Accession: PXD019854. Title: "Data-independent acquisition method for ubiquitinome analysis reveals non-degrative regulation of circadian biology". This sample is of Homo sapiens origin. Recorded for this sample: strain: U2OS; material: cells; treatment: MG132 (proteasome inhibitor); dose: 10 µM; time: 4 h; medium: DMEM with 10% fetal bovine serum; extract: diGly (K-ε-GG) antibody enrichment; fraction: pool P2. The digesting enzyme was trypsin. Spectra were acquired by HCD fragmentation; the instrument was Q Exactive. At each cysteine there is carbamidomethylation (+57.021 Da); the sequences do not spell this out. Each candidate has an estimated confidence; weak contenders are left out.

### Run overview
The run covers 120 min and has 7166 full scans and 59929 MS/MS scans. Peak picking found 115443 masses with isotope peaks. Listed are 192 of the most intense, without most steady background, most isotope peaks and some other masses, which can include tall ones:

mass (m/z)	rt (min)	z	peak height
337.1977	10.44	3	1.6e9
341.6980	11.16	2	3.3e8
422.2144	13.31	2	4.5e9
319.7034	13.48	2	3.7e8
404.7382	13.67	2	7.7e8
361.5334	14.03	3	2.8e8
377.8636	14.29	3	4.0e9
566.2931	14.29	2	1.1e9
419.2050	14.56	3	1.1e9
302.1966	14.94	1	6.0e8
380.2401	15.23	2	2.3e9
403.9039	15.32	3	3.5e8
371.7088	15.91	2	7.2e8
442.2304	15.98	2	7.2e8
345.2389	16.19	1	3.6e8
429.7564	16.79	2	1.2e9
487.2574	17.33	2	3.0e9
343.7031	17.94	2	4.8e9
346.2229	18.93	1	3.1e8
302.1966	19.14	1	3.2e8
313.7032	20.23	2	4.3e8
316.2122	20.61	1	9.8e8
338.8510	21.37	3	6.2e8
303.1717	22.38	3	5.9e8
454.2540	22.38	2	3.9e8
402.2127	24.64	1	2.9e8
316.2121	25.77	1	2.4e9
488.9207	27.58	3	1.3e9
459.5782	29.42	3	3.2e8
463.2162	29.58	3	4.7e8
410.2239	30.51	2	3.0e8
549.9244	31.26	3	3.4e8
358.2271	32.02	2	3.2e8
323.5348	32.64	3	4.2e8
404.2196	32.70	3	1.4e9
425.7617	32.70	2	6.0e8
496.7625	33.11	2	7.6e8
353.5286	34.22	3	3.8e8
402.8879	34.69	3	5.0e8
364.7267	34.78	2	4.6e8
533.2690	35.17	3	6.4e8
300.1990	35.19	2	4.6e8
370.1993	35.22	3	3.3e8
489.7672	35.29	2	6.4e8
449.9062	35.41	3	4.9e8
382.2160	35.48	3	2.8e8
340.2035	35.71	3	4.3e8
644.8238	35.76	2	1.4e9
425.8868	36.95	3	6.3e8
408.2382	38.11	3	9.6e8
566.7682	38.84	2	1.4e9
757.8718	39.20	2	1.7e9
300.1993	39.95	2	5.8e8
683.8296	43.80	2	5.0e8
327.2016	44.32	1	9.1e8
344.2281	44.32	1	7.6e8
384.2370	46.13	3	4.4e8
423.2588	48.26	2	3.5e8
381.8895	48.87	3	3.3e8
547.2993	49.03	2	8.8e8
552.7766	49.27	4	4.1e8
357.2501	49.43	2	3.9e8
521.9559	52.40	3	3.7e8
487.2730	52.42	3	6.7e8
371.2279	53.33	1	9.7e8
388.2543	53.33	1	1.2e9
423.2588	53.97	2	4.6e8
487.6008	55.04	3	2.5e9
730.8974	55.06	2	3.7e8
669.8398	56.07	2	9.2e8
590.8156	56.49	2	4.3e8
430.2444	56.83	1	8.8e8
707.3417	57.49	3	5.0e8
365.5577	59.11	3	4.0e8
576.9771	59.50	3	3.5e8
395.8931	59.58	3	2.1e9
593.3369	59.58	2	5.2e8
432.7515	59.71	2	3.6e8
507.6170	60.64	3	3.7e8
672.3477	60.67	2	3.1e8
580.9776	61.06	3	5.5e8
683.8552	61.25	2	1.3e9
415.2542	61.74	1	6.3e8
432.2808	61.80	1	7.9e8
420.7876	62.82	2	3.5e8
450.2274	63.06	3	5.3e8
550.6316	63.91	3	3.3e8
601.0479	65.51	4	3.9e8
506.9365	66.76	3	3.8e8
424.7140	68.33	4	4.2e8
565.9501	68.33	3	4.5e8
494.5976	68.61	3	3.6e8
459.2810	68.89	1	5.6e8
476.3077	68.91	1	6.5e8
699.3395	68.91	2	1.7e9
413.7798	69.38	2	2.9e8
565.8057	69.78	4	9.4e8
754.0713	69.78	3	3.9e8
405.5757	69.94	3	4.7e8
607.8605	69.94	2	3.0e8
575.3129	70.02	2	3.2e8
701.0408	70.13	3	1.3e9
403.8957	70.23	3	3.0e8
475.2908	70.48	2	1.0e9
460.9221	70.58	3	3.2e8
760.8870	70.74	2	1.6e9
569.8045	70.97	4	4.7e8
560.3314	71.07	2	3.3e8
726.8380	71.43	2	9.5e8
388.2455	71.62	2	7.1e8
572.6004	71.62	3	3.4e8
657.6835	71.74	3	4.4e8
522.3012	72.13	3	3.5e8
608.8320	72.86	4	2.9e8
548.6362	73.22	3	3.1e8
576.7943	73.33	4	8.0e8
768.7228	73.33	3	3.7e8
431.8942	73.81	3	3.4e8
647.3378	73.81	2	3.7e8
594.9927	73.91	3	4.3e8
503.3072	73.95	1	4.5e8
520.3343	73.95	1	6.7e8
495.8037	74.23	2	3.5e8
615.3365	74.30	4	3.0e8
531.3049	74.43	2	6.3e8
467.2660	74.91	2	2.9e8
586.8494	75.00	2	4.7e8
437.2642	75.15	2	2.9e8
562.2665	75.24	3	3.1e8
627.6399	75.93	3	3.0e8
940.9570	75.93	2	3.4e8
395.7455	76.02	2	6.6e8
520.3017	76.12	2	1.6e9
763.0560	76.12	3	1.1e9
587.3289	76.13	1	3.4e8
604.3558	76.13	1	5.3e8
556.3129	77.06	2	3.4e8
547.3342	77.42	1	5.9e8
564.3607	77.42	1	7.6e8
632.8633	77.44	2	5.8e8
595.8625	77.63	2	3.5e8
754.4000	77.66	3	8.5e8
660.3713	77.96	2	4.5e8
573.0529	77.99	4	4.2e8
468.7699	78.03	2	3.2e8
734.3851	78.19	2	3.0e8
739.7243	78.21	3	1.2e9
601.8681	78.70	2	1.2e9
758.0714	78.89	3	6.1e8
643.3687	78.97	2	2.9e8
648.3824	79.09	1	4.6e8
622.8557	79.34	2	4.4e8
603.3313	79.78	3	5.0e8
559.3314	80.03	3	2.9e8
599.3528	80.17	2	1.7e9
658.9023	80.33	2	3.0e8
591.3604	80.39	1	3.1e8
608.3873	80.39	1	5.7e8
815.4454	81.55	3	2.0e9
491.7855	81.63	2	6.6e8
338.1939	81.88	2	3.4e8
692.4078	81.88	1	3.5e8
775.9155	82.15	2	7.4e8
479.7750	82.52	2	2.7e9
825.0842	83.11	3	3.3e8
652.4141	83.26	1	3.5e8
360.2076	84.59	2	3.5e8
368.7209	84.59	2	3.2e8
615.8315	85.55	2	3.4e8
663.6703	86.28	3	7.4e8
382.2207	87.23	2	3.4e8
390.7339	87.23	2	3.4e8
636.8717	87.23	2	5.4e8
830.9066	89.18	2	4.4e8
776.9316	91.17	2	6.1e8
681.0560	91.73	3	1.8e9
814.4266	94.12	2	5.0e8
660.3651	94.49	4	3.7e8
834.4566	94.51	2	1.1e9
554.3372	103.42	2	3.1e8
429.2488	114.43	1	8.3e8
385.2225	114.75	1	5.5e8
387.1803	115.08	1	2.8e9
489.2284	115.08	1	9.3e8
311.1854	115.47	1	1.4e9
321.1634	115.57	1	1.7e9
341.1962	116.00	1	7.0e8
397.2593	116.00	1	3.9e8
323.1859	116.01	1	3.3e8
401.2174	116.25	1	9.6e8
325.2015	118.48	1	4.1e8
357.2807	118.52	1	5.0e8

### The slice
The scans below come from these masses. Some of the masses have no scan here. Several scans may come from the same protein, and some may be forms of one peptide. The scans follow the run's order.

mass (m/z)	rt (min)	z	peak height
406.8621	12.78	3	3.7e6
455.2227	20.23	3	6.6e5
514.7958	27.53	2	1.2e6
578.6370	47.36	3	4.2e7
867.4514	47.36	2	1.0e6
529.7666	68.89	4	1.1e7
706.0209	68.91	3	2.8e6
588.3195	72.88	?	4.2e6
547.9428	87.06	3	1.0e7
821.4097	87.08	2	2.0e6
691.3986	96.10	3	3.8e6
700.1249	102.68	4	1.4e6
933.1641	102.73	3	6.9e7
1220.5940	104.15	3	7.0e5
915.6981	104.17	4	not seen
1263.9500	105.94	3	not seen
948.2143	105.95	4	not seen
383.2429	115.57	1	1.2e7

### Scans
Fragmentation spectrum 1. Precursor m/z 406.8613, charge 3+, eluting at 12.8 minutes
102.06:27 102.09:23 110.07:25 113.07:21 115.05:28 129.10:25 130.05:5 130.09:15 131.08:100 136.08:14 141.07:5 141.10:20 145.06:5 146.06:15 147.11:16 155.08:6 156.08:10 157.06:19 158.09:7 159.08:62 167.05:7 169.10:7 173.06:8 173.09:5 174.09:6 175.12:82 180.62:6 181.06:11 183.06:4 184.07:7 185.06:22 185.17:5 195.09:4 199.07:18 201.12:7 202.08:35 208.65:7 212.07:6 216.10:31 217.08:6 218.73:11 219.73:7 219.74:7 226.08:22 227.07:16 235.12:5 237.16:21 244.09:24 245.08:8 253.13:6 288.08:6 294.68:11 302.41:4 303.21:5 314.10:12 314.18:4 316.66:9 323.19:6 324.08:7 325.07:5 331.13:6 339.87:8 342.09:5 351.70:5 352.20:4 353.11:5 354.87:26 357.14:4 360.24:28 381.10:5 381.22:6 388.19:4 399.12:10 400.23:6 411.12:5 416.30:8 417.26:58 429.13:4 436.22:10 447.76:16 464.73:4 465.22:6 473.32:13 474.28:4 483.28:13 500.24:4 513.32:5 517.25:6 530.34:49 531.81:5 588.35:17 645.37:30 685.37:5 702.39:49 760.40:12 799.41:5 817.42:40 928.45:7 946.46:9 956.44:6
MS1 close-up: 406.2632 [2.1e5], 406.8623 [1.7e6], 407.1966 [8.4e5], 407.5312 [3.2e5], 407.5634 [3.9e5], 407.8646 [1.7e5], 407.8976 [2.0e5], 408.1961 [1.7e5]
Likeliest peptide: ASNEDGDIK(+114.04)R
Chance of being right: 99%
Protein: SUMO-activating enzyme subunit 2 (UBA2, Q9UBT2)
Ions assigned: 102.06 (imm. E) | 131.08 (a2) | 141.07 (b2-H2O) | 158.09 (y1-NH3) | 159.08 (b2) | 175.12 (y1) | 288.08 (internal-DGD) | 314.18 (y4-H2O(2+)) | 323.19 (y4(2+)) | 331.13 (internal-SNE) | 351.70 (y5(2+)) | 400.23 (y2-NH3) | 417.26 (y2) | 464.73 (y7-H2O(2+)) | 465.22 (y7-NH3(2+)) | 513.32 (y3-NH3) | 530.34 (y3) | 645.37 (y4) | 685.37 (y5-NH3) | 702.39 (y5) | 799.41 (y6-H2O) | 817.42 (y6) | 928.45 (y7-H2O) | 946.46 (y7)

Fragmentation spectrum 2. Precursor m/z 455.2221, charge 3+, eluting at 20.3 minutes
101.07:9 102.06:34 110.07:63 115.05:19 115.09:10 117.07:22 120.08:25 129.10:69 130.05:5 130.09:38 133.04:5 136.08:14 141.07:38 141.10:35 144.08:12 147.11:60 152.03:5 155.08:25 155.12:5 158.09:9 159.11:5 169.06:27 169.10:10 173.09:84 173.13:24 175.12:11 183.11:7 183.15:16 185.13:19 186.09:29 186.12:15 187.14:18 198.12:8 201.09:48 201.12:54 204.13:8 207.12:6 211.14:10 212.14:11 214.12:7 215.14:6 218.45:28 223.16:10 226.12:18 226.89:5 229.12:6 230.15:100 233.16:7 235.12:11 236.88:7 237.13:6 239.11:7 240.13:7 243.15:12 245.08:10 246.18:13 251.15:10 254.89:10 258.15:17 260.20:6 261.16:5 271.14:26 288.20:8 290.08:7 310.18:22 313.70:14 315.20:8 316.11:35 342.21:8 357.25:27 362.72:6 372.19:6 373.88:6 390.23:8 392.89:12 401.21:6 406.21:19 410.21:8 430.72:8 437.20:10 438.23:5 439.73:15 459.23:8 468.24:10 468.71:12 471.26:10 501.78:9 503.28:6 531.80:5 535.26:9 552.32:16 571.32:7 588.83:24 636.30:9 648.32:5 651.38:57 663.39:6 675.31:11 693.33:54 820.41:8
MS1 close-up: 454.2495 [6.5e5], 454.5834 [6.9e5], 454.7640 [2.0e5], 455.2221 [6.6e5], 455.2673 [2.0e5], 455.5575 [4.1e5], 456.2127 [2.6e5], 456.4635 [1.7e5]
Likeliest peptide: AEDIK(+114.04)GTECVK
Chance of being right: 99%
Protein: Zinc finger RNA-binding protein (ZFR, Q96KR1)
Ions assigned: 102.06 (imm. E) | 129.10 (y1-H2O) | 130.09 (y1-NH3) | 133.04 (imm. C(cam)) | 147.11 (y1) | 173.09 (a2) | 201.09 (b2) | 246.18 (y2) | 316.11 (b3) | 406.21 (y3) | 459.23 (y7-H2O(2+)) | 468.24 (y7(2+)) | 471.26 (internal-DIK(+114.04)) | 535.26 (y4) | 636.30 (y5) | 675.31 (y6-H2O) | 693.33 (y6)

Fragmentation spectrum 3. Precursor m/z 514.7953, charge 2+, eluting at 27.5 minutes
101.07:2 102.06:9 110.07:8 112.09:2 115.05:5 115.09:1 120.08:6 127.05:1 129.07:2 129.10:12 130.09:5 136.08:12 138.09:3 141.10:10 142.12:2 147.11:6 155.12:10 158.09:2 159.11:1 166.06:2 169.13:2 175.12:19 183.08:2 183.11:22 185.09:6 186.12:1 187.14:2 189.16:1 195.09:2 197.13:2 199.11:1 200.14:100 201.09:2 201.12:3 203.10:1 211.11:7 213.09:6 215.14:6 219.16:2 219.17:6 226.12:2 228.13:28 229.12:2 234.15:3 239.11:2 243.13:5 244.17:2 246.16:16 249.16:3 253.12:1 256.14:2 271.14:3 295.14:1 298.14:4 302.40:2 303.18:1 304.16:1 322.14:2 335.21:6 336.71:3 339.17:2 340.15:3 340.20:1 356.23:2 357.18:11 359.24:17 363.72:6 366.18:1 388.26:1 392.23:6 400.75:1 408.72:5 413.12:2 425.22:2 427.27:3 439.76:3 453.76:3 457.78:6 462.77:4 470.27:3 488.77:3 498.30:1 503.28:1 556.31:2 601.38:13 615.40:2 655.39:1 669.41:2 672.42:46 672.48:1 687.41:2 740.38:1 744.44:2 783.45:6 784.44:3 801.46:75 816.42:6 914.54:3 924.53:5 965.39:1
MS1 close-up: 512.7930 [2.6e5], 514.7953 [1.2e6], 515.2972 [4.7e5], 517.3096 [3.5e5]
Likeliest peptide: NLEAK(+114.04)IAR
Chance of being right: 99%
Protein: 2-amino-3-ketobutyrate coenzyme A ligase, mitochondrial (GCAT, O75600)
Ions assigned: 102.06 (imm. E) | 112.09 (imm. R-NH3) | 158.09 (y1-NH3) | 175.12 (y1) | 183.08 (internal-EA-H2O) | 200.14 (a2) | 201.09 (internal-EA) | 211.11 (b2-NH3) | 215.14 (internal-LE-CO) | 228.13 (b2) | 243.13 (internal-LE) | 246.16 (y2) | 336.71 (y5(2+)) | 339.17 (b3-H2O) | 340.15 (b3-NH3) | 356.23 (internal-K(+114.04)I) | 357.18 (b3) | 359.24 (y3) | 427.27 (internal-AK(+114.04)I) | 457.78 (y7(2+)) | 498.30 (internal-AK(+114.04)IA) | 556.31 (internal-LEAK(+114.04)) | 601.38 (y4) | 655.39 (y5-NH3) | 672.42 (y5) | 783.45 (y6-H2O) | 784.44 (y6-NH3) | 801.46 (y6) | 914.54 (y7)

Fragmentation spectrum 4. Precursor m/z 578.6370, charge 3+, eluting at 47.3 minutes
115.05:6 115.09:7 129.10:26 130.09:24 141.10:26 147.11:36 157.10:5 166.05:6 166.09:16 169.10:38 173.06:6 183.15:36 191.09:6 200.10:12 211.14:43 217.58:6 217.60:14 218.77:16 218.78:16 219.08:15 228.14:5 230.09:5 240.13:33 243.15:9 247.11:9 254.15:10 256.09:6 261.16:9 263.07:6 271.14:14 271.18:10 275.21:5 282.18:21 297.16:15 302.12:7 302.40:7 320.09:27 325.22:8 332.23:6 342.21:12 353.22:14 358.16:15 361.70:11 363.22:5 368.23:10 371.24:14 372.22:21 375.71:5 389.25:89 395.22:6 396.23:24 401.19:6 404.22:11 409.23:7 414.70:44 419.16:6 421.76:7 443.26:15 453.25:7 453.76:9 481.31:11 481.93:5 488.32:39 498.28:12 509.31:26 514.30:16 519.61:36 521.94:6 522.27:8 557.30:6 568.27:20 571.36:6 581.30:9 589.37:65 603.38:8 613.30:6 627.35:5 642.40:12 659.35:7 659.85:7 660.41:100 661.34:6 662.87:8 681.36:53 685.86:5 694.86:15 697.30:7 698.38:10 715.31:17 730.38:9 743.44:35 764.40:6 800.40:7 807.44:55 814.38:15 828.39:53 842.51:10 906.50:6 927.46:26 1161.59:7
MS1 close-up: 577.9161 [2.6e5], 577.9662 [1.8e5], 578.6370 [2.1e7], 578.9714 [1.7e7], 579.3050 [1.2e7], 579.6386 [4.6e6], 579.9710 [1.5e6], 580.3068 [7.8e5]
Likeliest peptide: LPAAGVGDM(+15.99)VM(+15.99)ATVK(+114.04)K
Chance of being right: 99%
Protein: Large ribosomal subunit protein uL14 (RPL23, P62829)
Ions assigned: 129.10 (y1-H2O) | 130.09 (y1-NH3) | 141.10 (internal-PA-CO) | 147.11 (y1) | 157.10 (internal-GV) | 169.10 (internal-PA) | 173.06 (internal-GD) | 183.15 (a2) | 191.09 (internal-M(+15.99)A-CO) | 200.10 (internal-AAG) | 211.14 (b2) | 219.08 (internal-M(+15.99)A) | 228.14 (internal-AGV) | 240.13 (internal-PAA) | 247.11 (internal-M(+15.99)V) | 263.07 (internal-DM(+15.99)) | 282.18 (b3) | 297.16 (internal-PAAG) | 320.09 (internal-GDM(+15.99)) | 325.22 (a4) | 342.21 (internal-VK(+114.04)) | 353.22 (b4) | 371.24 (y2-H2O) | 372.22 (y2-NH3) | 389.25 (y2) | 395.22 (y6-H2O(2+)) | 396.23 (internal-PAAGV) | 404.22 (y6(2+)) | 419.16 (internal-VGDM(+15.99)) | 421.76 (y7-CH4SO(2+)) | 443.26 (internal-TVK(+114.04)) | 453.25 (internal-PAAGVG) | 453.76 (y7(2+)) | 481.31 (a6) | 488.32 (y3) | 509.31 (b6) | 514.30 (internal-ATVK(+114.04)) | 557.30 (p-CH4SO(3+)) | 571.36 (y4-H2O) | 581.30 (y10-CH4SO(2+)) | 589.37 (y4) | 613.30 (y10(2+)) | 642.40 (y5-H2O) | 660.41 (y5) | 681.36 (b8) | 743.44 (y6-CH4SO) | 764.40 (b9-CH4SO) | 800.40 (a9) | 807.44 (y6) | 828.39 (b9) | 842.51 (y7-CH4SO) | 906.50 (y7) | 927.46 (b10) | 1161.59 (y10-CH4SO)

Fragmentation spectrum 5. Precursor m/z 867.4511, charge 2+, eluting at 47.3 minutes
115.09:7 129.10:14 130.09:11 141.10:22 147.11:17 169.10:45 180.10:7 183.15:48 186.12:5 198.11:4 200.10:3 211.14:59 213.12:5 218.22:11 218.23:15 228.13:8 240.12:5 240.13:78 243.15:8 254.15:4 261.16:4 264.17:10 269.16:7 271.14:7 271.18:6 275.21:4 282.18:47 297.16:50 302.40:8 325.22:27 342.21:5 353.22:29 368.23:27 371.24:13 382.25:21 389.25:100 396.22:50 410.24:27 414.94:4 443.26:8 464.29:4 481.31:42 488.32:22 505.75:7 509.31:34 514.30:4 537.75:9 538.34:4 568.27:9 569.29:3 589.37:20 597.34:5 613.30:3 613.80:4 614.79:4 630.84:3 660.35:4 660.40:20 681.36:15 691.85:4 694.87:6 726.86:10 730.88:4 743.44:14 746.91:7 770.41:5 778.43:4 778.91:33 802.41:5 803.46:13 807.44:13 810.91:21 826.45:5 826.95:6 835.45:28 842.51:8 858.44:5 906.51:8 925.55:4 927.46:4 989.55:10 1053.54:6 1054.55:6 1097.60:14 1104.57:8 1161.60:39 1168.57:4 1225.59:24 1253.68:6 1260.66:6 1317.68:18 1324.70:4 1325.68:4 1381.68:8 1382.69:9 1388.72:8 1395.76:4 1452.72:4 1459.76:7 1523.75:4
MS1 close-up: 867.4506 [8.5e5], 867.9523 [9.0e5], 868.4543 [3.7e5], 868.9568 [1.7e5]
Same neutral mass as scan 4, at another charge and at about the same time. Recurring here: that scan's y1, y2, y3, y4, y5, y6, y7 and y10(2+).
Likeliest peptide: LPAAGVGDM(+15.99)VM(+15.99)ATVK(+114.04)K
Chance of being right: 99%
Protein: Large ribosomal subunit protein uL14 (RPL23, P62829)
Ions assigned: 129.10 (y1-H2O) | 130.09 (y1-NH3) | 141.10 (internal-PA-CO) | 147.11 (y1) | 169.10 (internal-PA) | 183.15 (a2) | 200.10 (internal-AAG) | 211.14 (b2) | 228.13 (internal-AGV) | 240.13 (internal-PAA) | 264.17 (b3-H2O) | 282.18 (b3) | 297.16 (internal-PAAG) | 325.22 (a4) | 342.21 (internal-VK(+114.04)) | 353.22 (b4) | 371.24 (y2-H2O) | 382.25 (a5) | 389.25 (y2) | 396.22 (internal-PAAGV) | 410.24 (b5) | 443.26 (internal-TVK(+114.04)) | 481.31 (a6) | 488.32 (y3) | 509.31 (b6) | 514.30 (internal-ATVK(+114.04)) | 589.37 (y4) | 613.30 (y10(2+)) | 613.80 (y10(2+) M+1) | 660.40 (y5) | 681.36 (b8) | 694.87 (y13-CH4SO(2+)) | 726.86 (y13(2+)) | 743.44 (y6-CH4SO) | 778.91 (y15-CH4SO(2+)) | 807.44 (y6) | 810.91 (y15(2+)) | 835.45 (p-CH4SO(2+)) | 842.51 (y7-CH4SO) | 858.44 (p-H2O(2+)) | 906.51 (y7) | 927.46 (b10) | 989.55 (y8-CH4SO) | 1053.54 (y8) | 1054.55 (y8 M+1) | 1104.57 (y9-CH4SO) | 1161.60 (y10-CH4SO) | 1168.57 (y9) | 1225.59 (y10) | 1260.66 (y11-CH4SO) | 1317.68 (y12-CH4SO) | 1381.68 (y12) | 1382.69 (y12 M+1) | 1388.72 (y13-CH4SO) | 1452.72 (y13) | 1459.76 (y14-CH4SO) | 1523.75 (y14)

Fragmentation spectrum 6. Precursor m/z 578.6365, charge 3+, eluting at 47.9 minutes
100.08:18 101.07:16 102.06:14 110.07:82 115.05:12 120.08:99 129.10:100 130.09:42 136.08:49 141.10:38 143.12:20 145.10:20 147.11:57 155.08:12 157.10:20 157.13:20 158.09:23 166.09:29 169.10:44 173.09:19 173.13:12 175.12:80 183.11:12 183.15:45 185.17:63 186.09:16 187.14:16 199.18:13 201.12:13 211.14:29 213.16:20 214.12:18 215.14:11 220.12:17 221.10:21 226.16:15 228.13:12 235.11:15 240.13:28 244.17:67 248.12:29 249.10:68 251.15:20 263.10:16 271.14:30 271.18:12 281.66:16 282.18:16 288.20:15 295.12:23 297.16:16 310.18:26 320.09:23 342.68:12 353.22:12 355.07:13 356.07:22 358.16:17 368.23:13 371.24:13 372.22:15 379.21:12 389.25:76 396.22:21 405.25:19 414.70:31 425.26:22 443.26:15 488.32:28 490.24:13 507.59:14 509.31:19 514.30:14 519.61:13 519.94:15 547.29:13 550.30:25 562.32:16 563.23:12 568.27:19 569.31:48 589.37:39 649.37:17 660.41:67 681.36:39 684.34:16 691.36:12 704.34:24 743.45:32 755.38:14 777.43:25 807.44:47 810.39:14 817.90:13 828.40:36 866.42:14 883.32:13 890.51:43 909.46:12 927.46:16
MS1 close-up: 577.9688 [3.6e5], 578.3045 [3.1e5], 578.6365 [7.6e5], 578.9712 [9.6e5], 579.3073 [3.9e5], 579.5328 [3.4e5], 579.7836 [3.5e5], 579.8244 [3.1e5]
Same neutral mass as scan 5, at another charge. Shared peaks include scan 5's b8, b10, y1, y2, y3, y4, y5 and y6.
Likeliest peptide: LPAAGVGDM(+15.99)VM(+15.99)ATVK(+114.04)K
Chance of being right: 99%
Protein: Large ribosomal subunit protein uL14 (RPL23, P62829)
Ions assigned: 129.10 (y1-H2O) | 130.09 (y1-NH3) | 147.11 (y1) | 183.15 (a2) | 211.14 (b2) | 214.12 (internal-GVG) | 228.13 (internal-AGV) | 240.13 (internal-PAA) | 282.18 (b3) | 297.16 (internal-PAAG) | 320.09 (internal-GDM(+15.99)) | 353.22 (b4) | 371.24 (y2-H2O) | 372.22 (y2-NH3) | 389.25 (y2) | 396.22 (internal-PAAGV) | 443.26 (internal-TVK(+114.04)) | 488.32 (y3) | 509.31 (b6) | 589.37 (y4) | 660.41 (y5) | 681.36 (b8) | 743.45 (y6-CH4SO) | 807.44 (y6) | 828.40 (b9) | 909.46 (b10-H2O) | 927.46 (b10)

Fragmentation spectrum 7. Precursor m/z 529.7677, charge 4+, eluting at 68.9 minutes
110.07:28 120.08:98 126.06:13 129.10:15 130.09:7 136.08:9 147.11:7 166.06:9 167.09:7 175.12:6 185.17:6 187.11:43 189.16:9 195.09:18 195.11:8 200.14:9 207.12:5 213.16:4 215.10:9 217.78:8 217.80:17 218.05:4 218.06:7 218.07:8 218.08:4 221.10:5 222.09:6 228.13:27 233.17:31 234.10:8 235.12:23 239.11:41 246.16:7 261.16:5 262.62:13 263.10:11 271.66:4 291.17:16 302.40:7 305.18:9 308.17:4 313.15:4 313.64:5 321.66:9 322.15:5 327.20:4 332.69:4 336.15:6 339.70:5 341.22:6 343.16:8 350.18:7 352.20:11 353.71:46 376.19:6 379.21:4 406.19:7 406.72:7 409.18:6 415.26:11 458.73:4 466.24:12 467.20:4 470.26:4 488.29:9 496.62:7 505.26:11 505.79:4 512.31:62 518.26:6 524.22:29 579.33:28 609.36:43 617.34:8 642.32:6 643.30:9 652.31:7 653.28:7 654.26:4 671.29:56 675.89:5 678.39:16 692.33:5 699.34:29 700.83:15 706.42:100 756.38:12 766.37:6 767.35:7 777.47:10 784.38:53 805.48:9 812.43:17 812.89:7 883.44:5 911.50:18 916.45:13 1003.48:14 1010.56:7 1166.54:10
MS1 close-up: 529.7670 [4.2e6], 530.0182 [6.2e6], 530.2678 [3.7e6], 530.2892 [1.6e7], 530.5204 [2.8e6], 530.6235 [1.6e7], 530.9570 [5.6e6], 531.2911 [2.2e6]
Likeliest peptide: IFDVQLPHYSPSDEK(+114.04)AR
Chance of being right: 99%
Protein: Prostacyclin synthase (PTGIS, Q16647)
Ions assigned: 110.07 (imm. H) | 120.08 (imm. F) | 136.08 (imm. Y) | 175.12 (y1) | 233.17 (a2) | 246.16 (y2) | 261.16 (b2) | 341.22 (internal-VQL) | 343.16 (internal-DVQ) | 376.19 (b3) | 458.73 (y7(2+)) | 488.29 (y3) | 617.34 (y4) | 643.30 (y10-H2O(2+)) | 652.31 (y10(2+)) | 700.83 (y11(2+)) | 812.89 (y13-NH3(2+)) | 916.45 (y7) | 1003.48 (y8) | 1166.54 (y9)

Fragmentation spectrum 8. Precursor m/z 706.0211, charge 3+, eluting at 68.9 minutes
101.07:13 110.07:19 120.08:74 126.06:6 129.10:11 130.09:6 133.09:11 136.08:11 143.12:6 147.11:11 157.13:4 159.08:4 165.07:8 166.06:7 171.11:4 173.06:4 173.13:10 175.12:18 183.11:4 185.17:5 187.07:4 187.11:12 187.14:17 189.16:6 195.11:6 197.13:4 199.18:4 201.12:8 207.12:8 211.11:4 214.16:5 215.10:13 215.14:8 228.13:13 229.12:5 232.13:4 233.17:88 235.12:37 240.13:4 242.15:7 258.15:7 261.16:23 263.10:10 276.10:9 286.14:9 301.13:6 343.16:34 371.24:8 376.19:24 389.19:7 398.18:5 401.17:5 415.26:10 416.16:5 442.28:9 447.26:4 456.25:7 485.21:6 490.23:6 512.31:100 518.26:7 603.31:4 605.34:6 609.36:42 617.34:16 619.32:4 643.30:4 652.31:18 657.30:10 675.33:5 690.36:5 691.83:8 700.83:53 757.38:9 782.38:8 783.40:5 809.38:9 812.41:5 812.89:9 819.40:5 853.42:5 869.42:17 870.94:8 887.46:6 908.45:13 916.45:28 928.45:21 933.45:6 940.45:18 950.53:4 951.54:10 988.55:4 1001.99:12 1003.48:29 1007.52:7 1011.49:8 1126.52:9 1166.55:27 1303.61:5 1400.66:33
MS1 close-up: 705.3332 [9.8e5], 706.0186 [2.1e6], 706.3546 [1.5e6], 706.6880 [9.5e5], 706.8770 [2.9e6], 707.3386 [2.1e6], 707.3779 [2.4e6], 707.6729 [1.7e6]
Same neutral mass as scan 7, in a different charge state and at about the same time. Recurring here: that scan's b3, y1, y4, y7, y8, y9, y10(2+) and y11(2+).
Likeliest peptide: IFDVQLPHYSPSDEK(+114.04)AR
Chance of being right: 99%
Protein: Prostacyclin synthase (PTGIS, Q16647)
Ions assigned: 101.07 (imm. Q) | 110.07 (imm. H) | 120.08 (imm. F) | 136.08 (imm. Y) | 175.12 (y1) | 187.11 (internal-DV-CO) | 207.12 (internal-PH-CO) | 214.16 (internal-QL-CO) | 215.10 (internal-DV) | 228.13 (internal-VQ) | 233.17 (a2) | 235.12 (internal-PH) | 242.15 (internal-QL) | 261.16 (b2) | 263.10 (internal-FD) | 301.13 (internal-HY) | 343.16 (internal-DVQ) | 376.19 (b3) | 398.18 (internal-PHY) | 456.25 (internal-DVQL) | 485.21 (internal-PHYS) | 490.23 (internal-FDVQ) | 603.31 (b5) | 617.34 (y4) | 643.30 (y10-H2O(2+)) | 652.31 (y10(2+)) | 691.83 (y11-H2O(2+)) | 700.83 (y11(2+)) | 757.38 (y12(2+)) | 812.41 (y13-H2O(2+)) | 812.89 (y13-NH3(2+)) | 819.40 (y6) | 870.94 (y14(2+)) | 916.45 (y7) | 928.45 (y15(2+)) | 1001.99 (y16(2+)) | 1003.48 (y8) | 1166.55 (y9) | 1303.61 (y10) | 1400.66 (y11)

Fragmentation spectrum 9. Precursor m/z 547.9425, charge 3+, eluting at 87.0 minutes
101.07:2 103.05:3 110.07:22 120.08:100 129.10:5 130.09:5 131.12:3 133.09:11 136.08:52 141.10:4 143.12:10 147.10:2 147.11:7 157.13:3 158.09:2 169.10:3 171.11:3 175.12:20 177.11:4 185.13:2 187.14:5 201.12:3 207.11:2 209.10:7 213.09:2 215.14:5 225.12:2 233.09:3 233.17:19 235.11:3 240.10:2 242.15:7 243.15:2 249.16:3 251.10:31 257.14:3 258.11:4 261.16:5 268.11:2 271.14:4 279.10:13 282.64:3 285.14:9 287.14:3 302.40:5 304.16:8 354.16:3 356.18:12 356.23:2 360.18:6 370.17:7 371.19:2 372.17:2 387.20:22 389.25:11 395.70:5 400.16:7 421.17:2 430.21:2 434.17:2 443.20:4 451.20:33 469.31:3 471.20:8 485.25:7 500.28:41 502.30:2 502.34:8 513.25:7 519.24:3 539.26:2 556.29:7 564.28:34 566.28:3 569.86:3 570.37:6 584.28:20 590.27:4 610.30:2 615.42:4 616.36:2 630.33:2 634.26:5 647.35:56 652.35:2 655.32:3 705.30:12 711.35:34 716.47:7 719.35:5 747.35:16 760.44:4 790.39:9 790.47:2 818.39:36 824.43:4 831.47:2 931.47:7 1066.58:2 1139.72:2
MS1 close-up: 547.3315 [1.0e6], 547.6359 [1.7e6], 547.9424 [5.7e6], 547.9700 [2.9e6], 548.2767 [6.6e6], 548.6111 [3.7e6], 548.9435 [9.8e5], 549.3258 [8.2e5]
Likeliest peptide: LDFHAYAIFLM(+15.99)ER
Chance of being right: 99%
Protein: Prostacyclin synthase (PTGIS, Q16647)
Ions assigned: 110.07 (imm. H) | 120.08 (imm. F) | 136.08 (imm. Y) | 157.13 (internal-AI-CO) | 158.09 (y1-NH3) | 175.12 (y1) | 185.13 (internal-AI) | 201.12 (a2) | 207.11 (internal-AY-CO) | 209.10 (internal-HA) | 233.17 (internal-IF-CO) | 235.11 (internal-AY) | 257.14 (internal-FH-CO) | 261.16 (internal-IF) | 282.64 (y4(2+)) | 285.14 (internal-FH) | 287.14 (y2-NH3) | 304.16 (y2) | 356.18 (y5(2+)) | 372.17 (internal-HAY) | 387.20 (y3-CH4SO) | 400.16 (internal-DFH) | 434.17 (y3-NH3) | 443.20 (internal-HAYA) | 451.20 (y3) | 471.20 (internal-DFHA) | 485.25 (a4) | 500.28 (y4-CH4SO) | 513.25 (b4) | 519.24 (internal-FHAY) | 556.29 (y9-H2O(2+)) | 564.28 (y4) | 566.28 (b5-H2O) | 584.28 (b5) | 647.35 (y5-CH4SO) | 711.35 (y5) | 719.35 (a6) | 747.35 (b6) | 760.44 (y6-CH4SO) | 790.39 (a7) | 818.39 (b7) | 824.43 (y6) | 831.47 (y7-CH4SO) | 931.47 (b8)

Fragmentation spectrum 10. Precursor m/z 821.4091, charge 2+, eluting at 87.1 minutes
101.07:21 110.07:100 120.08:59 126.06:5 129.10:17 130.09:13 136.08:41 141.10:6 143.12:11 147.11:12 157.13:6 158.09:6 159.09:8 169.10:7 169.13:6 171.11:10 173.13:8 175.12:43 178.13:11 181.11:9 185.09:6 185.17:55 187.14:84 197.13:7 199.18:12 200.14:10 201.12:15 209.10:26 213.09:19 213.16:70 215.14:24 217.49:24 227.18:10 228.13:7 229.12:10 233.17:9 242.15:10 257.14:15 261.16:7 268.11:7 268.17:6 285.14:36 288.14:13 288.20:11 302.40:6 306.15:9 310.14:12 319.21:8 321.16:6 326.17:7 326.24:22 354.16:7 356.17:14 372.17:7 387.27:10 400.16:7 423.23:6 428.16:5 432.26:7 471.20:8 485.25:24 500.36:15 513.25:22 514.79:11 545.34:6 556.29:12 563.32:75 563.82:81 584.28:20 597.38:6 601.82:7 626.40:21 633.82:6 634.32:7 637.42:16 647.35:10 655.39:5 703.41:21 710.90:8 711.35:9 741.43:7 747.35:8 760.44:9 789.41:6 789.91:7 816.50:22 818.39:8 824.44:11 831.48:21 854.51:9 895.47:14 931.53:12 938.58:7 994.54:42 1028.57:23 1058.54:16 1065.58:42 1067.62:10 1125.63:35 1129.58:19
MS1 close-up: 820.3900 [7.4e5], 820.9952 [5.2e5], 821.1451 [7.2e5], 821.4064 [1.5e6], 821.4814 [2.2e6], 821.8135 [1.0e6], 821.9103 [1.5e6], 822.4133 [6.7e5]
The same neutral mass as scan 9, at another charge and at about the same time. The peaks in common include that scan's b4, b5, b6, b7, y1, y5 and y6.
Likeliest peptide: LDFHAYAIFLM(+15.99)ER
Chance of being right: 99%
Protein: Prostacyclin synthase (PTGIS, Q16647)
Ions assigned: 110.07 (imm. H) | 120.08 (imm. F) | 136.08 (imm. Y) | 158.09 (y1-NH3) | 175.12 (y1) | 201.12 (a2) | 229.12 (b2) | 306.15 (internal-AYA) | 356.17 (internal-FHA) | 372.17 (internal-HAY) | 400.16 (internal-DFH) | 471.20 (internal-DFHA) | 485.25 (a4) | 513.25 (b4) | 556.29 (y9-H2O(2+)) | 584.28 (b5) | 601.82 (y10-CH4SO(2+)) | 633.82 (y10(2+)) | 634.32 (y10(2+) M+1) | 647.35 (y5-CH4SO) | 711.35 (y5) | 747.35 (b6) | 760.44 (y6-CH4SO) | 789.41 (p-CH4SO(2+)) | 789.91 (p-CH4SO(2+) M+1) | 818.39 (b7) | 824.44 (y6) | 831.48 (y7-CH4SO) | 895.47 (y7) | 994.54 (y8-CH4SO) | 1058.54 (y8) | 1065.58 (y9-CH4SO) | 1129.58 (y9)

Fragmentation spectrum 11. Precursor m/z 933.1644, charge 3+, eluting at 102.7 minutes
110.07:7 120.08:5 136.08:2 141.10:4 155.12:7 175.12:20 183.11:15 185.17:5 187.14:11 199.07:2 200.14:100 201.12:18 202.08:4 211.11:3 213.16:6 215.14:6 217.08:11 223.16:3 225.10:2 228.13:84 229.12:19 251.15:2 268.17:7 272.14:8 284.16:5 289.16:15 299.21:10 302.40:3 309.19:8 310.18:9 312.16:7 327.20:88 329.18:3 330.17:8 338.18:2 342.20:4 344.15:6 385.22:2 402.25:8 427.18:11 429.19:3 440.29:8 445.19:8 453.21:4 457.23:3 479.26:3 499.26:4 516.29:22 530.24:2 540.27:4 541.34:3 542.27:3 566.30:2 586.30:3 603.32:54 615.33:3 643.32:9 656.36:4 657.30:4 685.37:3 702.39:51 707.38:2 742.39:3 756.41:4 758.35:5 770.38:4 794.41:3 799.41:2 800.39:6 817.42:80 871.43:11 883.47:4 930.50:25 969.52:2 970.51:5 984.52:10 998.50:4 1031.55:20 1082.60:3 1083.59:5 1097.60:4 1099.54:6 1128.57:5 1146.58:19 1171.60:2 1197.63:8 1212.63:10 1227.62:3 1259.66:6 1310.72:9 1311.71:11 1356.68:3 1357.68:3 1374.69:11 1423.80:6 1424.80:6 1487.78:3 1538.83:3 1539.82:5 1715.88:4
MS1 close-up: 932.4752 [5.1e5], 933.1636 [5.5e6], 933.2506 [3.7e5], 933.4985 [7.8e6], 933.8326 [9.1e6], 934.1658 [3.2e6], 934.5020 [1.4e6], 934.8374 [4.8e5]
Likeliest peptide: NLVLTGFSHIDLIDLDTIDVSNLNR
Chance of being right: 99%
Protein: SUMO-activating enzyme subunit 2 (UBA2, Q9UBT2)
Ions assigned: 110.07 (imm. H) | 120.08 (imm. F) | 175.12 (y1) | 185.17 (internal-LV-CO) | 187.14 (internal-LT-CO) | 199.07 (internal-DT-H2O) | 200.14 (a2) | 201.12 (internal-ID-CO) | 202.08 (internal-SN) | 211.11 (b2-NH3) | 213.16 (internal-LV) | 215.14 (internal-LT) | 217.08 (internal-DT) | 223.16 (internal-HI-CO) | 225.10 (internal-SH) | 228.13 (b2) | 229.12 (internal-ID) | 251.15 (internal-HI) | 272.14 (y2-NH3) | 289.16 (y2) | 299.21 (a3) | 309.19 (b3-H2O) | 310.18 (b3-NH3) | 312.16 (internal-LDT-H2O) | 327.20 (b3) | 330.17 (internal-LDT) | 338.18 (internal-SHI) | 342.20 (internal-IDL) | 344.15 (internal-DLD) | 385.22 (y3-NH3) | 402.25 (y3) | 429.19 (internal-GFSH) | 440.29 (b4) | 445.19 (internal-DLDT) | 453.21 (internal-SHID) | 457.23 (internal-DLID) | 479.26 (internal-HIDL) | 499.26 (y4-NH3) | 516.29 (y4) | 541.34 (b5) | 586.30 (y5-NH3) | 603.32 (y5) | 685.37 (y6-NH3) | 702.39 (y6) | 799.41 (y7-H2O) | 800.39 (y7-NH3) | 817.42 (y7) | 930.50 (y8) | 969.52 (b9) | 1031.55 (y9) | 1082.60 (b10) | 1128.57 (y10-H2O) | 1146.58 (y10) | 1197.63 (b11) | 1227.62 (y22-NH3(2+)) | 1259.66 (y11) | 1310.72 (b12) | 1311.71 (b12 M+1) | 1356.68 (y12-H2O) | 1357.68 (y12-H2O M+1) | 1374.69 (y12) | 1423.80 (b13) | 1424.80 (b13 M+1) | 1487.78 (y13) | 1538.83 (b14) | 1539.82 (b14 M+1) | 1715.88 (y15)

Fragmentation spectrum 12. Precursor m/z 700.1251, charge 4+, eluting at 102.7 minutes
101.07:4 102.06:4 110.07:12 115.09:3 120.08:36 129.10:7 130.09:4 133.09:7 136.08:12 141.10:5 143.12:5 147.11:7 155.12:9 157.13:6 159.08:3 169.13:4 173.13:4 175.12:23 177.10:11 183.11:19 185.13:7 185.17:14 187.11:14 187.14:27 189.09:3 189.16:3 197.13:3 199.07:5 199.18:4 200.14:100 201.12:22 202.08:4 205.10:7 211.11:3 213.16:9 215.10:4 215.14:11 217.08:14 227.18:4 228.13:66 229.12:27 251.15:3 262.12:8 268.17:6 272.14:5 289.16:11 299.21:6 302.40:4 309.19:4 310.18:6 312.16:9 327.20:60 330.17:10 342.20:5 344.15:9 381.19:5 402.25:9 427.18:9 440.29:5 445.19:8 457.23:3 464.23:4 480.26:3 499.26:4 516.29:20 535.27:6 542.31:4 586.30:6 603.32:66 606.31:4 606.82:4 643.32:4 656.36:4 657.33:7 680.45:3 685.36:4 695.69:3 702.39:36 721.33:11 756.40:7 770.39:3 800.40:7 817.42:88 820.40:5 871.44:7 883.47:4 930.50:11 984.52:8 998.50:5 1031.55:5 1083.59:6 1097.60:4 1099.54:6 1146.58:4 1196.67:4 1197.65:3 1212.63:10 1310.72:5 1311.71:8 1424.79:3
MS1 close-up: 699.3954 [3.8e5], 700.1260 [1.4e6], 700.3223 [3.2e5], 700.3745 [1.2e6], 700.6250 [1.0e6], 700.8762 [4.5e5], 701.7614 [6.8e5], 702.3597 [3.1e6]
Same neutral mass as scan 11, in a different charge state and at about the same time. Recurring here: scan 11's y3, y4, y5, y6, y7, y8, y9 and y10.
Likeliest peptide: NLVLTGFSHIDLIDLDTIDVSNLNR
Chance of being right: 99%
Protein: SUMO-activating enzyme subunit 2 (UBA2, Q9UBT2)
Ions assigned: 110.07 (imm. H) | 120.08 (imm. F) | 159.08 (internal-TG) | 175.12 (y1) | 177.10 (internal-GF-CO) | 185.17 (internal-LV-CO) | 187.11 (internal-VS) | 187.14 (internal-LT-CO) | 189.09 (internal-DT-CO) | 197.13 (internal-LT-H2O) | 199.07 (internal-DT-H2O) | 199.18 (internal-LI-CO) | 200.14 (a2) | 201.12 (internal-ID-CO) | 202.08 (internal-SN) | 205.10 (internal-GF) | 211.11 (b2-NH3) | 213.16 (internal-LV) | 215.10 (internal-DV) | 215.14 (internal-LT) | 217.08 (internal-DT) | 227.18 (internal-LI) | 228.13 (b2) | 229.12 (internal-ID) | 251.15 (internal-HI) | 272.14 (y2-NH3) | 289.16 (y2) | 299.21 (a3) | 309.19 (b3-H2O) | 310.18 (b3-NH3) | 312.16 (internal-LDT-H2O) | 327.20 (b3) | 330.17 (internal-LDT) | 342.20 (internal-IDL) | 344.15 (internal-DLD) | 402.25 (y3) | 440.29 (b4) | 445.19 (internal-DLDT) | 457.23 (internal-DLID) | 499.26 (y4-NH3) | 516.29 (y4) | 586.30 (y5-NH3) | 603.32 (y5) | 685.36 (y6-NH3) | 702.39 (y6) | 800.40 (y7-NH3) | 817.42 (y7) | 930.50 (y8) | 1031.55 (y9) | 1146.58 (y10) | 1310.72 (b12)

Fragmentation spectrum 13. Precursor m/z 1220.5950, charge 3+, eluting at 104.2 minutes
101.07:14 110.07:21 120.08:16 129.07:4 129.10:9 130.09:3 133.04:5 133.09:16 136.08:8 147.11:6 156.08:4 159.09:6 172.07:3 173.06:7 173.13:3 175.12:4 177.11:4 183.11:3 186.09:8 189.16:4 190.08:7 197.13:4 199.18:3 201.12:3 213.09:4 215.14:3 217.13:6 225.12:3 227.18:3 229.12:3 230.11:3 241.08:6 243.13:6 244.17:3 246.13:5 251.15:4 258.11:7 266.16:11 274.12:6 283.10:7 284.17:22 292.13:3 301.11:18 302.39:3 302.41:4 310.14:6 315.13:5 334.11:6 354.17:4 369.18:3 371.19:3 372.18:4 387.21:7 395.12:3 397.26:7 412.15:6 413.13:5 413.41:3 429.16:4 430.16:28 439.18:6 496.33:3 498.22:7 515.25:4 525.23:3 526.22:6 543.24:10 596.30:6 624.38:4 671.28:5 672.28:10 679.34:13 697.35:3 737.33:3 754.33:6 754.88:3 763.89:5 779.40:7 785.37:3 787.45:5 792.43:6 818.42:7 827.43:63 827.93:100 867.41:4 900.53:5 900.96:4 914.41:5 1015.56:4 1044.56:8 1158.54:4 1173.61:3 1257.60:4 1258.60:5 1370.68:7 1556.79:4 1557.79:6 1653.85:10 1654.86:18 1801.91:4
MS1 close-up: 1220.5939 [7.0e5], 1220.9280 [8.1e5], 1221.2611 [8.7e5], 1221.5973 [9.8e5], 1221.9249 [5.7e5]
Likeliest peptide: DGQEIELECGTQLCLLFPPDESIDLYQVIHK
Chance of being right: 99%
Protein: YTH domain-containing protein 1 (YTHDC1, Q96MU7)
Ions assigned: 101.07 (imm. Q) | 110.07 (imm. H) | 120.08 (imm. F) | 129.10 (y1-H2O) | 130.09 (y1-NH3) | 133.04 (imm. C(cam)) | 136.08 (imm. Y) | 147.11 (y1) | 173.06 (b2) | 266.16 (y2-H2O) | 283.10 (b3-H2O) | 284.17 (y2) | 301.11 (b3) | 310.14 (internal-PPD) | 315.13 (internal-GQE) | 354.17 (internal-EIE-H2O) | 371.19 (internal-QEI) | 372.18 (internal-EIE) | 387.21 (internal-LCL) | 397.26 (y3) | 412.15 (b4-H2O) | 413.13 (b4-NH3) | 430.16 (b4) | 439.18 (internal-PPDE) | 496.33 (y4) | 515.25 (a5) | 525.23 (b5-H2O) | 526.22 (b5-NH3) | 543.24 (b5) | 624.38 (y5) | 672.28 (b6) | 785.37 (b7) | 787.45 (y6) | 818.42 (y14-H2O(2+)) | 827.43 (y14(2+)) | 827.93 (y14(2+) M+1) | 900.53 (y7) | 900.96 (y15(2+)) | 914.41 (b8) | 1015.56 (y8) | 1556.79 (y13) | 1557.79 (y13 M+1) | 1653.85 (y14) | 1654.86 (y14 M+1)

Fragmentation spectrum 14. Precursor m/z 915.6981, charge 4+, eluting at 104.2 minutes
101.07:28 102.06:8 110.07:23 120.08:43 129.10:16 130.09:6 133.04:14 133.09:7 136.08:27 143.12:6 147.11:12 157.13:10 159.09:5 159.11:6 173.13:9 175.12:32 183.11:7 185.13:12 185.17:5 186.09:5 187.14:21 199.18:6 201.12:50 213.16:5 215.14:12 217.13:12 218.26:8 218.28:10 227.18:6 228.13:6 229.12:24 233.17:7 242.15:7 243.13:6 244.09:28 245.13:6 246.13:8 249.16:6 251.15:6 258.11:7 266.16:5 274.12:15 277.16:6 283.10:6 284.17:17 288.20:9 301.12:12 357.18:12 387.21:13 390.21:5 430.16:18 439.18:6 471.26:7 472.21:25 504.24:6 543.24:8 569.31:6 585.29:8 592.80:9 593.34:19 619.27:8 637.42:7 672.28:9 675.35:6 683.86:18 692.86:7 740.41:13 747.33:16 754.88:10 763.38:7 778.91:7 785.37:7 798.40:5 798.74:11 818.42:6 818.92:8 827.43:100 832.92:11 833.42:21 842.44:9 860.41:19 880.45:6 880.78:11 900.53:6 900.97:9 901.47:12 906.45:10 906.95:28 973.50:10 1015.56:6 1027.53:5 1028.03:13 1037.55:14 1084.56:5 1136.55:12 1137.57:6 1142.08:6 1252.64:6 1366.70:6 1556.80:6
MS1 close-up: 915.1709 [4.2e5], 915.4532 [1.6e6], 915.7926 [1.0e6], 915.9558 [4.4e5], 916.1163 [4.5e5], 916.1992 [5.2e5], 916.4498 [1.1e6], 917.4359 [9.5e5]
Same neutral mass as scan 13, at another charge and at about the same time. Shared peaks include scan 13's b7, y1, y2, y7, y8, y13, y14(2+) and y15(2+).
Likeliest peptide: DGQEIELECGTQLCLLFPPDESIDLYQVIHK
Chance of being right: 90%
Protein: YTH domain-containing protein 1 (YTHDC1, Q96MU7)
Ions assigned: 101.07 (imm. Q) | 102.06 (imm. E) | 110.07 (imm. H) | 120.08 (imm. F) | 129.10 (y1-H2O) | 130.09 (y1-NH3) | 133.04 (imm. C(cam)) | 136.08 (imm. Y) | 147.11 (y1) | 266.16 (y2-H2O) | 283.10 (b3-H2O) | 284.17 (y2) | 301.12 (b3) | 387.21 (internal-LCL) | 430.16 (b4) | 439.18 (internal-PPDE) | 543.24 (b5) | 672.28 (b6) | 778.91 (y13(2+)) | 785.37 (b7) | 818.42 (y14-H2O(2+)) | 818.92 (y14-NH3(2+)) | 827.43 (y14(2+)) | 900.53 (y7) | 900.97 (y15(2+)) | 901.47 (y15(2+) M+1) | 1015.56 (y8) | 1556.80 (y13)
Likely interfering peptide: AILELHYSQELSLLYLLQDDVDR (3+), giving 175.12 (y1) | 185.13 (b2) | 504.24 (y4) | 619.27 (y5) | 747.33 (y6) | 860.41 (y7) | 973.50 (y8)

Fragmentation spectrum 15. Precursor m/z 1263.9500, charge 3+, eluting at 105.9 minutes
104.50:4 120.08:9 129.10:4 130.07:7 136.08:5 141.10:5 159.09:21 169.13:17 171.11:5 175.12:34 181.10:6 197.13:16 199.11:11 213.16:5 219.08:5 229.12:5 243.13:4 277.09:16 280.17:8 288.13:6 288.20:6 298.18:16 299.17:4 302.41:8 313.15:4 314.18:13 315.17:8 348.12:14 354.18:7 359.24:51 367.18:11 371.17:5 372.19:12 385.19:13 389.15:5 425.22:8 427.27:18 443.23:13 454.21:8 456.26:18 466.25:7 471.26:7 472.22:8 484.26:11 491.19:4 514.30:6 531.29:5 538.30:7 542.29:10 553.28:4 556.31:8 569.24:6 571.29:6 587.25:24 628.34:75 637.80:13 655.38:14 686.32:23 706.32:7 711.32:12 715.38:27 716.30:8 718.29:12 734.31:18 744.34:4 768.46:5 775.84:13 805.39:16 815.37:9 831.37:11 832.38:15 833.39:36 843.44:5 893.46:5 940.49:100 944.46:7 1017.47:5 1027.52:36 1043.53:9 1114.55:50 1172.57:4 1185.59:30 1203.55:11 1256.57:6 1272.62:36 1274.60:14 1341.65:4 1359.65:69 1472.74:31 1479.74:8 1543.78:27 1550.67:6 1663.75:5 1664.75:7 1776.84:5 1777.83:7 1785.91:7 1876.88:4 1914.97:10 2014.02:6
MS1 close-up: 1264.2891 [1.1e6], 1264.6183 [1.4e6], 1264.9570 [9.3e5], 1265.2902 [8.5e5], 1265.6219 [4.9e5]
Likeliest peptide: VPTWSDFPSWAM(+15.99)ELLVEK(+114.04)AISSASSPQSPGDALR
Chance of being right: 99%
Protein: Zinc finger RNA-binding protein (ZFR, Q96KR1)
Ions assigned: 120.08 (imm. F) | 159.09 (imm. W) | 169.13 (a2) | 171.11 (internal-PT-CO) | 175.12 (y1) | 181.10 (internal-PT-H2O) | 197.13 (b2) | 199.11 (internal-PT) | 213.16 (internal-LV) | 219.08 (internal-AM(+15.99)) | 229.12 (internal-VE) | 243.13 (internal-EL) | 277.09 (internal-M(+15.99)E) | 280.17 (b3-H2O) | 288.13 (internal-TW) | 288.20 (y2) | 298.18 (b3) | 313.15 (internal-SPQ) | 314.18 (internal-K(+114.04)A) | 348.12 (internal-AM(+15.99)E) | 354.18 (internal-EK(+114.04)-H2O) | 359.24 (y3) | 367.18 (internal-PTW-H2O) | 371.17 (internal-PSW) | 372.19 (internal-EK(+114.04)) | 385.19 (internal-PTW) | 389.15 (internal-WSD) | 425.22 (internal-EK(+114.04)A-H2O) | 427.27 (internal-K(+114.04)AI) | 443.23 (internal-EK(+114.04)A) | 456.26 (y4-H2O) | 466.25 (b4-H2O) | 471.26 (internal-VEK(+114.04)) | 472.22 (internal-PTWS) | 484.26 (b4) | 514.30 (internal-K(+114.04)AIS) | 531.29 (y5) | 542.29 (internal-VEK(+114.04)A) | 553.28 (b5-H2O) | 556.31 (internal-EK(+114.04)AI) | 571.29 (b5) | 587.25 (internal-PTWSD) | 628.34 (y6) | 686.32 (b6) | 715.38 (y7) | 718.29 (internal-PSWAM(+15.99)E) | 734.31 (internal-PTWSDF) | 805.39 (a7) | 815.37 (b7-H2O) | 833.39 (b7) | 843.44 (y8) | 893.46 (y17(2+)) | 940.49 (y9) | 1017.47 (b9) | 1027.52 (y10) | 1114.55 (y11) | 1185.59 (y12) | 1203.55 (b10) | 1256.57 (b11-H2O) | 1272.62 (y13) | 1341.65 (y14-H2O) | 1359.65 (y14) | 1472.74 (y15) | 1543.78 (y16) | 1550.67 (b13) | 1663.75 (b14) | 1664.75 (b14 M+1) | 1776.84 (b15) | 1777.83 (b15 M+1) | 1785.91 (y17) | 1914.97 (y18) | 2014.02 (y19)

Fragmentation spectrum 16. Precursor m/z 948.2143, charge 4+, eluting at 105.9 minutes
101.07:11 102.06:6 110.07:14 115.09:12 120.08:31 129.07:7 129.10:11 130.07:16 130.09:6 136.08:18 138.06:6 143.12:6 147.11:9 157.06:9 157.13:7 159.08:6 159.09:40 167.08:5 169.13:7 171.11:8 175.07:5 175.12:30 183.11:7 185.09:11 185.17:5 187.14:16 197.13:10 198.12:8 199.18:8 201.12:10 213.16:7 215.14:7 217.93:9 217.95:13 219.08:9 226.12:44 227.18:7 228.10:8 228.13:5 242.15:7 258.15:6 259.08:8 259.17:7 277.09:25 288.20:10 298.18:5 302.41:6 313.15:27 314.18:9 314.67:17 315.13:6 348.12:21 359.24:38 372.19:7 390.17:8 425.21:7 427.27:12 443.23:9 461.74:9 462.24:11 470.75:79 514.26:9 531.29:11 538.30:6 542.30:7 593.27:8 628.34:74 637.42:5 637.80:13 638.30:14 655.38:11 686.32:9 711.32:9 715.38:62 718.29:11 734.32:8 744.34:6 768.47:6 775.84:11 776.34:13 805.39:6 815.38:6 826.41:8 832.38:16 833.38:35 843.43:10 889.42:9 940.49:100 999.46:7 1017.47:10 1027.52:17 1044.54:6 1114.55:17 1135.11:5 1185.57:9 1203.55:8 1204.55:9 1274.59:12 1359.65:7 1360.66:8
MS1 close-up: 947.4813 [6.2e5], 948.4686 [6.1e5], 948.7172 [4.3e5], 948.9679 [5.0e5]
Same neutral mass as scan 15, at another charge and at about the same time. The peaks in common include scan 15's y5, y6, y7, y8, y9, y10, y11 and y14.
Likeliest peptide: VPTWSDFPSWAM(+15.99)ELLVEK(+114.04)AISSASSPQSPGDALR
Chance of being right: 99%
Protein: Zinc finger RNA-binding protein (ZFR, Q96KR1)
Ions assigned: 101.07 (imm. Q) | 102.06 (imm. E) | 120.08 (imm. F) | 157.06 (internal-SS-H2O) | 159.08 (internal-SA) | 159.09 (imm. W) | 167.08 (internal-PS-H2O) | 169.13 (a2) | 175.07 (internal-SS) | 175.12 (y1) | 183.11 (internal-IS-H2O) | 185.09 (internal-PS) | 185.17 (internal-LV-CO) | 197.13 (b2) | 198.12 (internal-PQ-CO) | 199.18 (internal-LL-CO) | 201.12 (internal-IS) | 213.16 (internal-LV) | 219.08 (internal-AM(+15.99)) | 226.12 (internal-PQ) | 227.18 (internal-LL) | 259.08 (internal-M(+15.99)E-H2O) | 277.09 (internal-M(+15.99)E) | 288.20 (y2) | 298.18 (b3) | 313.15 (internal-SPQ) | 314.18 (internal-K(+114.04)A) | 314.67 (y6(2+)) | 348.12 (internal-AM(+15.99)E) | 359.24 (y3) | 372.19 (internal-EK(+114.04)) | 390.17 (internal-M(+15.99)EL) | 425.21 (internal-EK(+114.04)A-H2O) | 427.27 (internal-K(+114.04)AI) | 443.23 (internal-EK(+114.04)A) | 461.74 (y9-H2O(2+)) | 462.24 (y9-NH3(2+)) | 470.75 (y9(2+)) | 514.26 (y10(2+)) | 531.29 (y5) | 542.30 (internal-VEK(+114.04)A) | 628.34 (y6) | 686.32 (b6) | 715.38 (y7) | 718.29 (internal-PSWAM(+15.99)E) | 734.32 (internal-PTWSDF) | 805.39 (a7) | 815.38 (b7-H2O) | 826.41 (y8-NH3) | 833.38 (b7) | 843.43 (y8) | 940.49 (y9) | 999.46 (b9-H2O) | 1017.47 (b9) | 1027.52 (y10) | 1114.55 (y11) | 1203.55 (b10) | 1204.55 (b10 M+1) | 1274.59 (b11) | 1359.65 (y14) | 1360.66 (y14 M+1)

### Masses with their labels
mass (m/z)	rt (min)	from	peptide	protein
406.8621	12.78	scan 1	ASNEDGDIK(+114.04)R	UBA2
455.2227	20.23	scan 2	AEDIK(+114.04)GTECVK	ZFR
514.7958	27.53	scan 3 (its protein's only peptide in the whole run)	NLEAK(+114.04)IAR	GCAT (rests on one peptide)
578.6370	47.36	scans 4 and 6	LPAAGVGDM(+15.99)VM(+15.99)ATVK(+114.04)K	RPL23
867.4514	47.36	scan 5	LPAAGVGDM(+15.99)VM(+15.99)ATVK(+114.04)K	RPL23
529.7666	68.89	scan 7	IFDVQLPHYSPSDEK(+114.04)AR	PTGIS
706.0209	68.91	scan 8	IFDVQLPHYSPSDEK(+114.04)AR	PTGIS
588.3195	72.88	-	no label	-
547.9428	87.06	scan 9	LDFHAYAIFLM(+15.99)ER	PTGIS
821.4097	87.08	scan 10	LDFHAYAIFLM(+15.99)ER	PTGIS
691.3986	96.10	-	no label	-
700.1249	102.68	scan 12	NLVLTGFSHIDLIDLDTIDVSNLNR	UBA2
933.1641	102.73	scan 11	NLVLTGFSHIDLIDLDTIDVSNLNR	UBA2
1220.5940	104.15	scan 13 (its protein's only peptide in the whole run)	DGQEIELECGTQLCLLFPPDESIDLYQVIHK	YTHDC1 (rests on one peptide)
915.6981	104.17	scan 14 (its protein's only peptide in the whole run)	DGQEIELECGTQLCLLFPPDESIDLYQVIHK	YTHDC1 (rests on one peptide)
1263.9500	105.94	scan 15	VPTWSDFPSWAM(+15.99)ELLVEK(+114.04)AISSASSPQSPGDALR	ZFR
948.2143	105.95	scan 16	VPTWSDFPSWAM(+15.99)ELLVEK(+114.04)AISSASSPQSPGDALR	ZFR
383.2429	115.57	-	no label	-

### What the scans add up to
- Scans 1, 11 and 12: 2 peptides of SUMO-activating enzyme subunit 2 (UBA2, Q9UBT2). These scans cover residues 35-59 and 228-237 of its 640 residues.
- Scans 2, 15 and 16: 2 peptides of Zinc finger RNA-binding protein (ZFR, Q96KR1). These scans cover residues 517-527 and 936-969 of its 1074 residues.
- Scans 7, 8, 9 and 10: 2 peptides of Prostacyclin synthase (PTGIS, Q16647). These scans cover residues 94-123 of its 500 residues.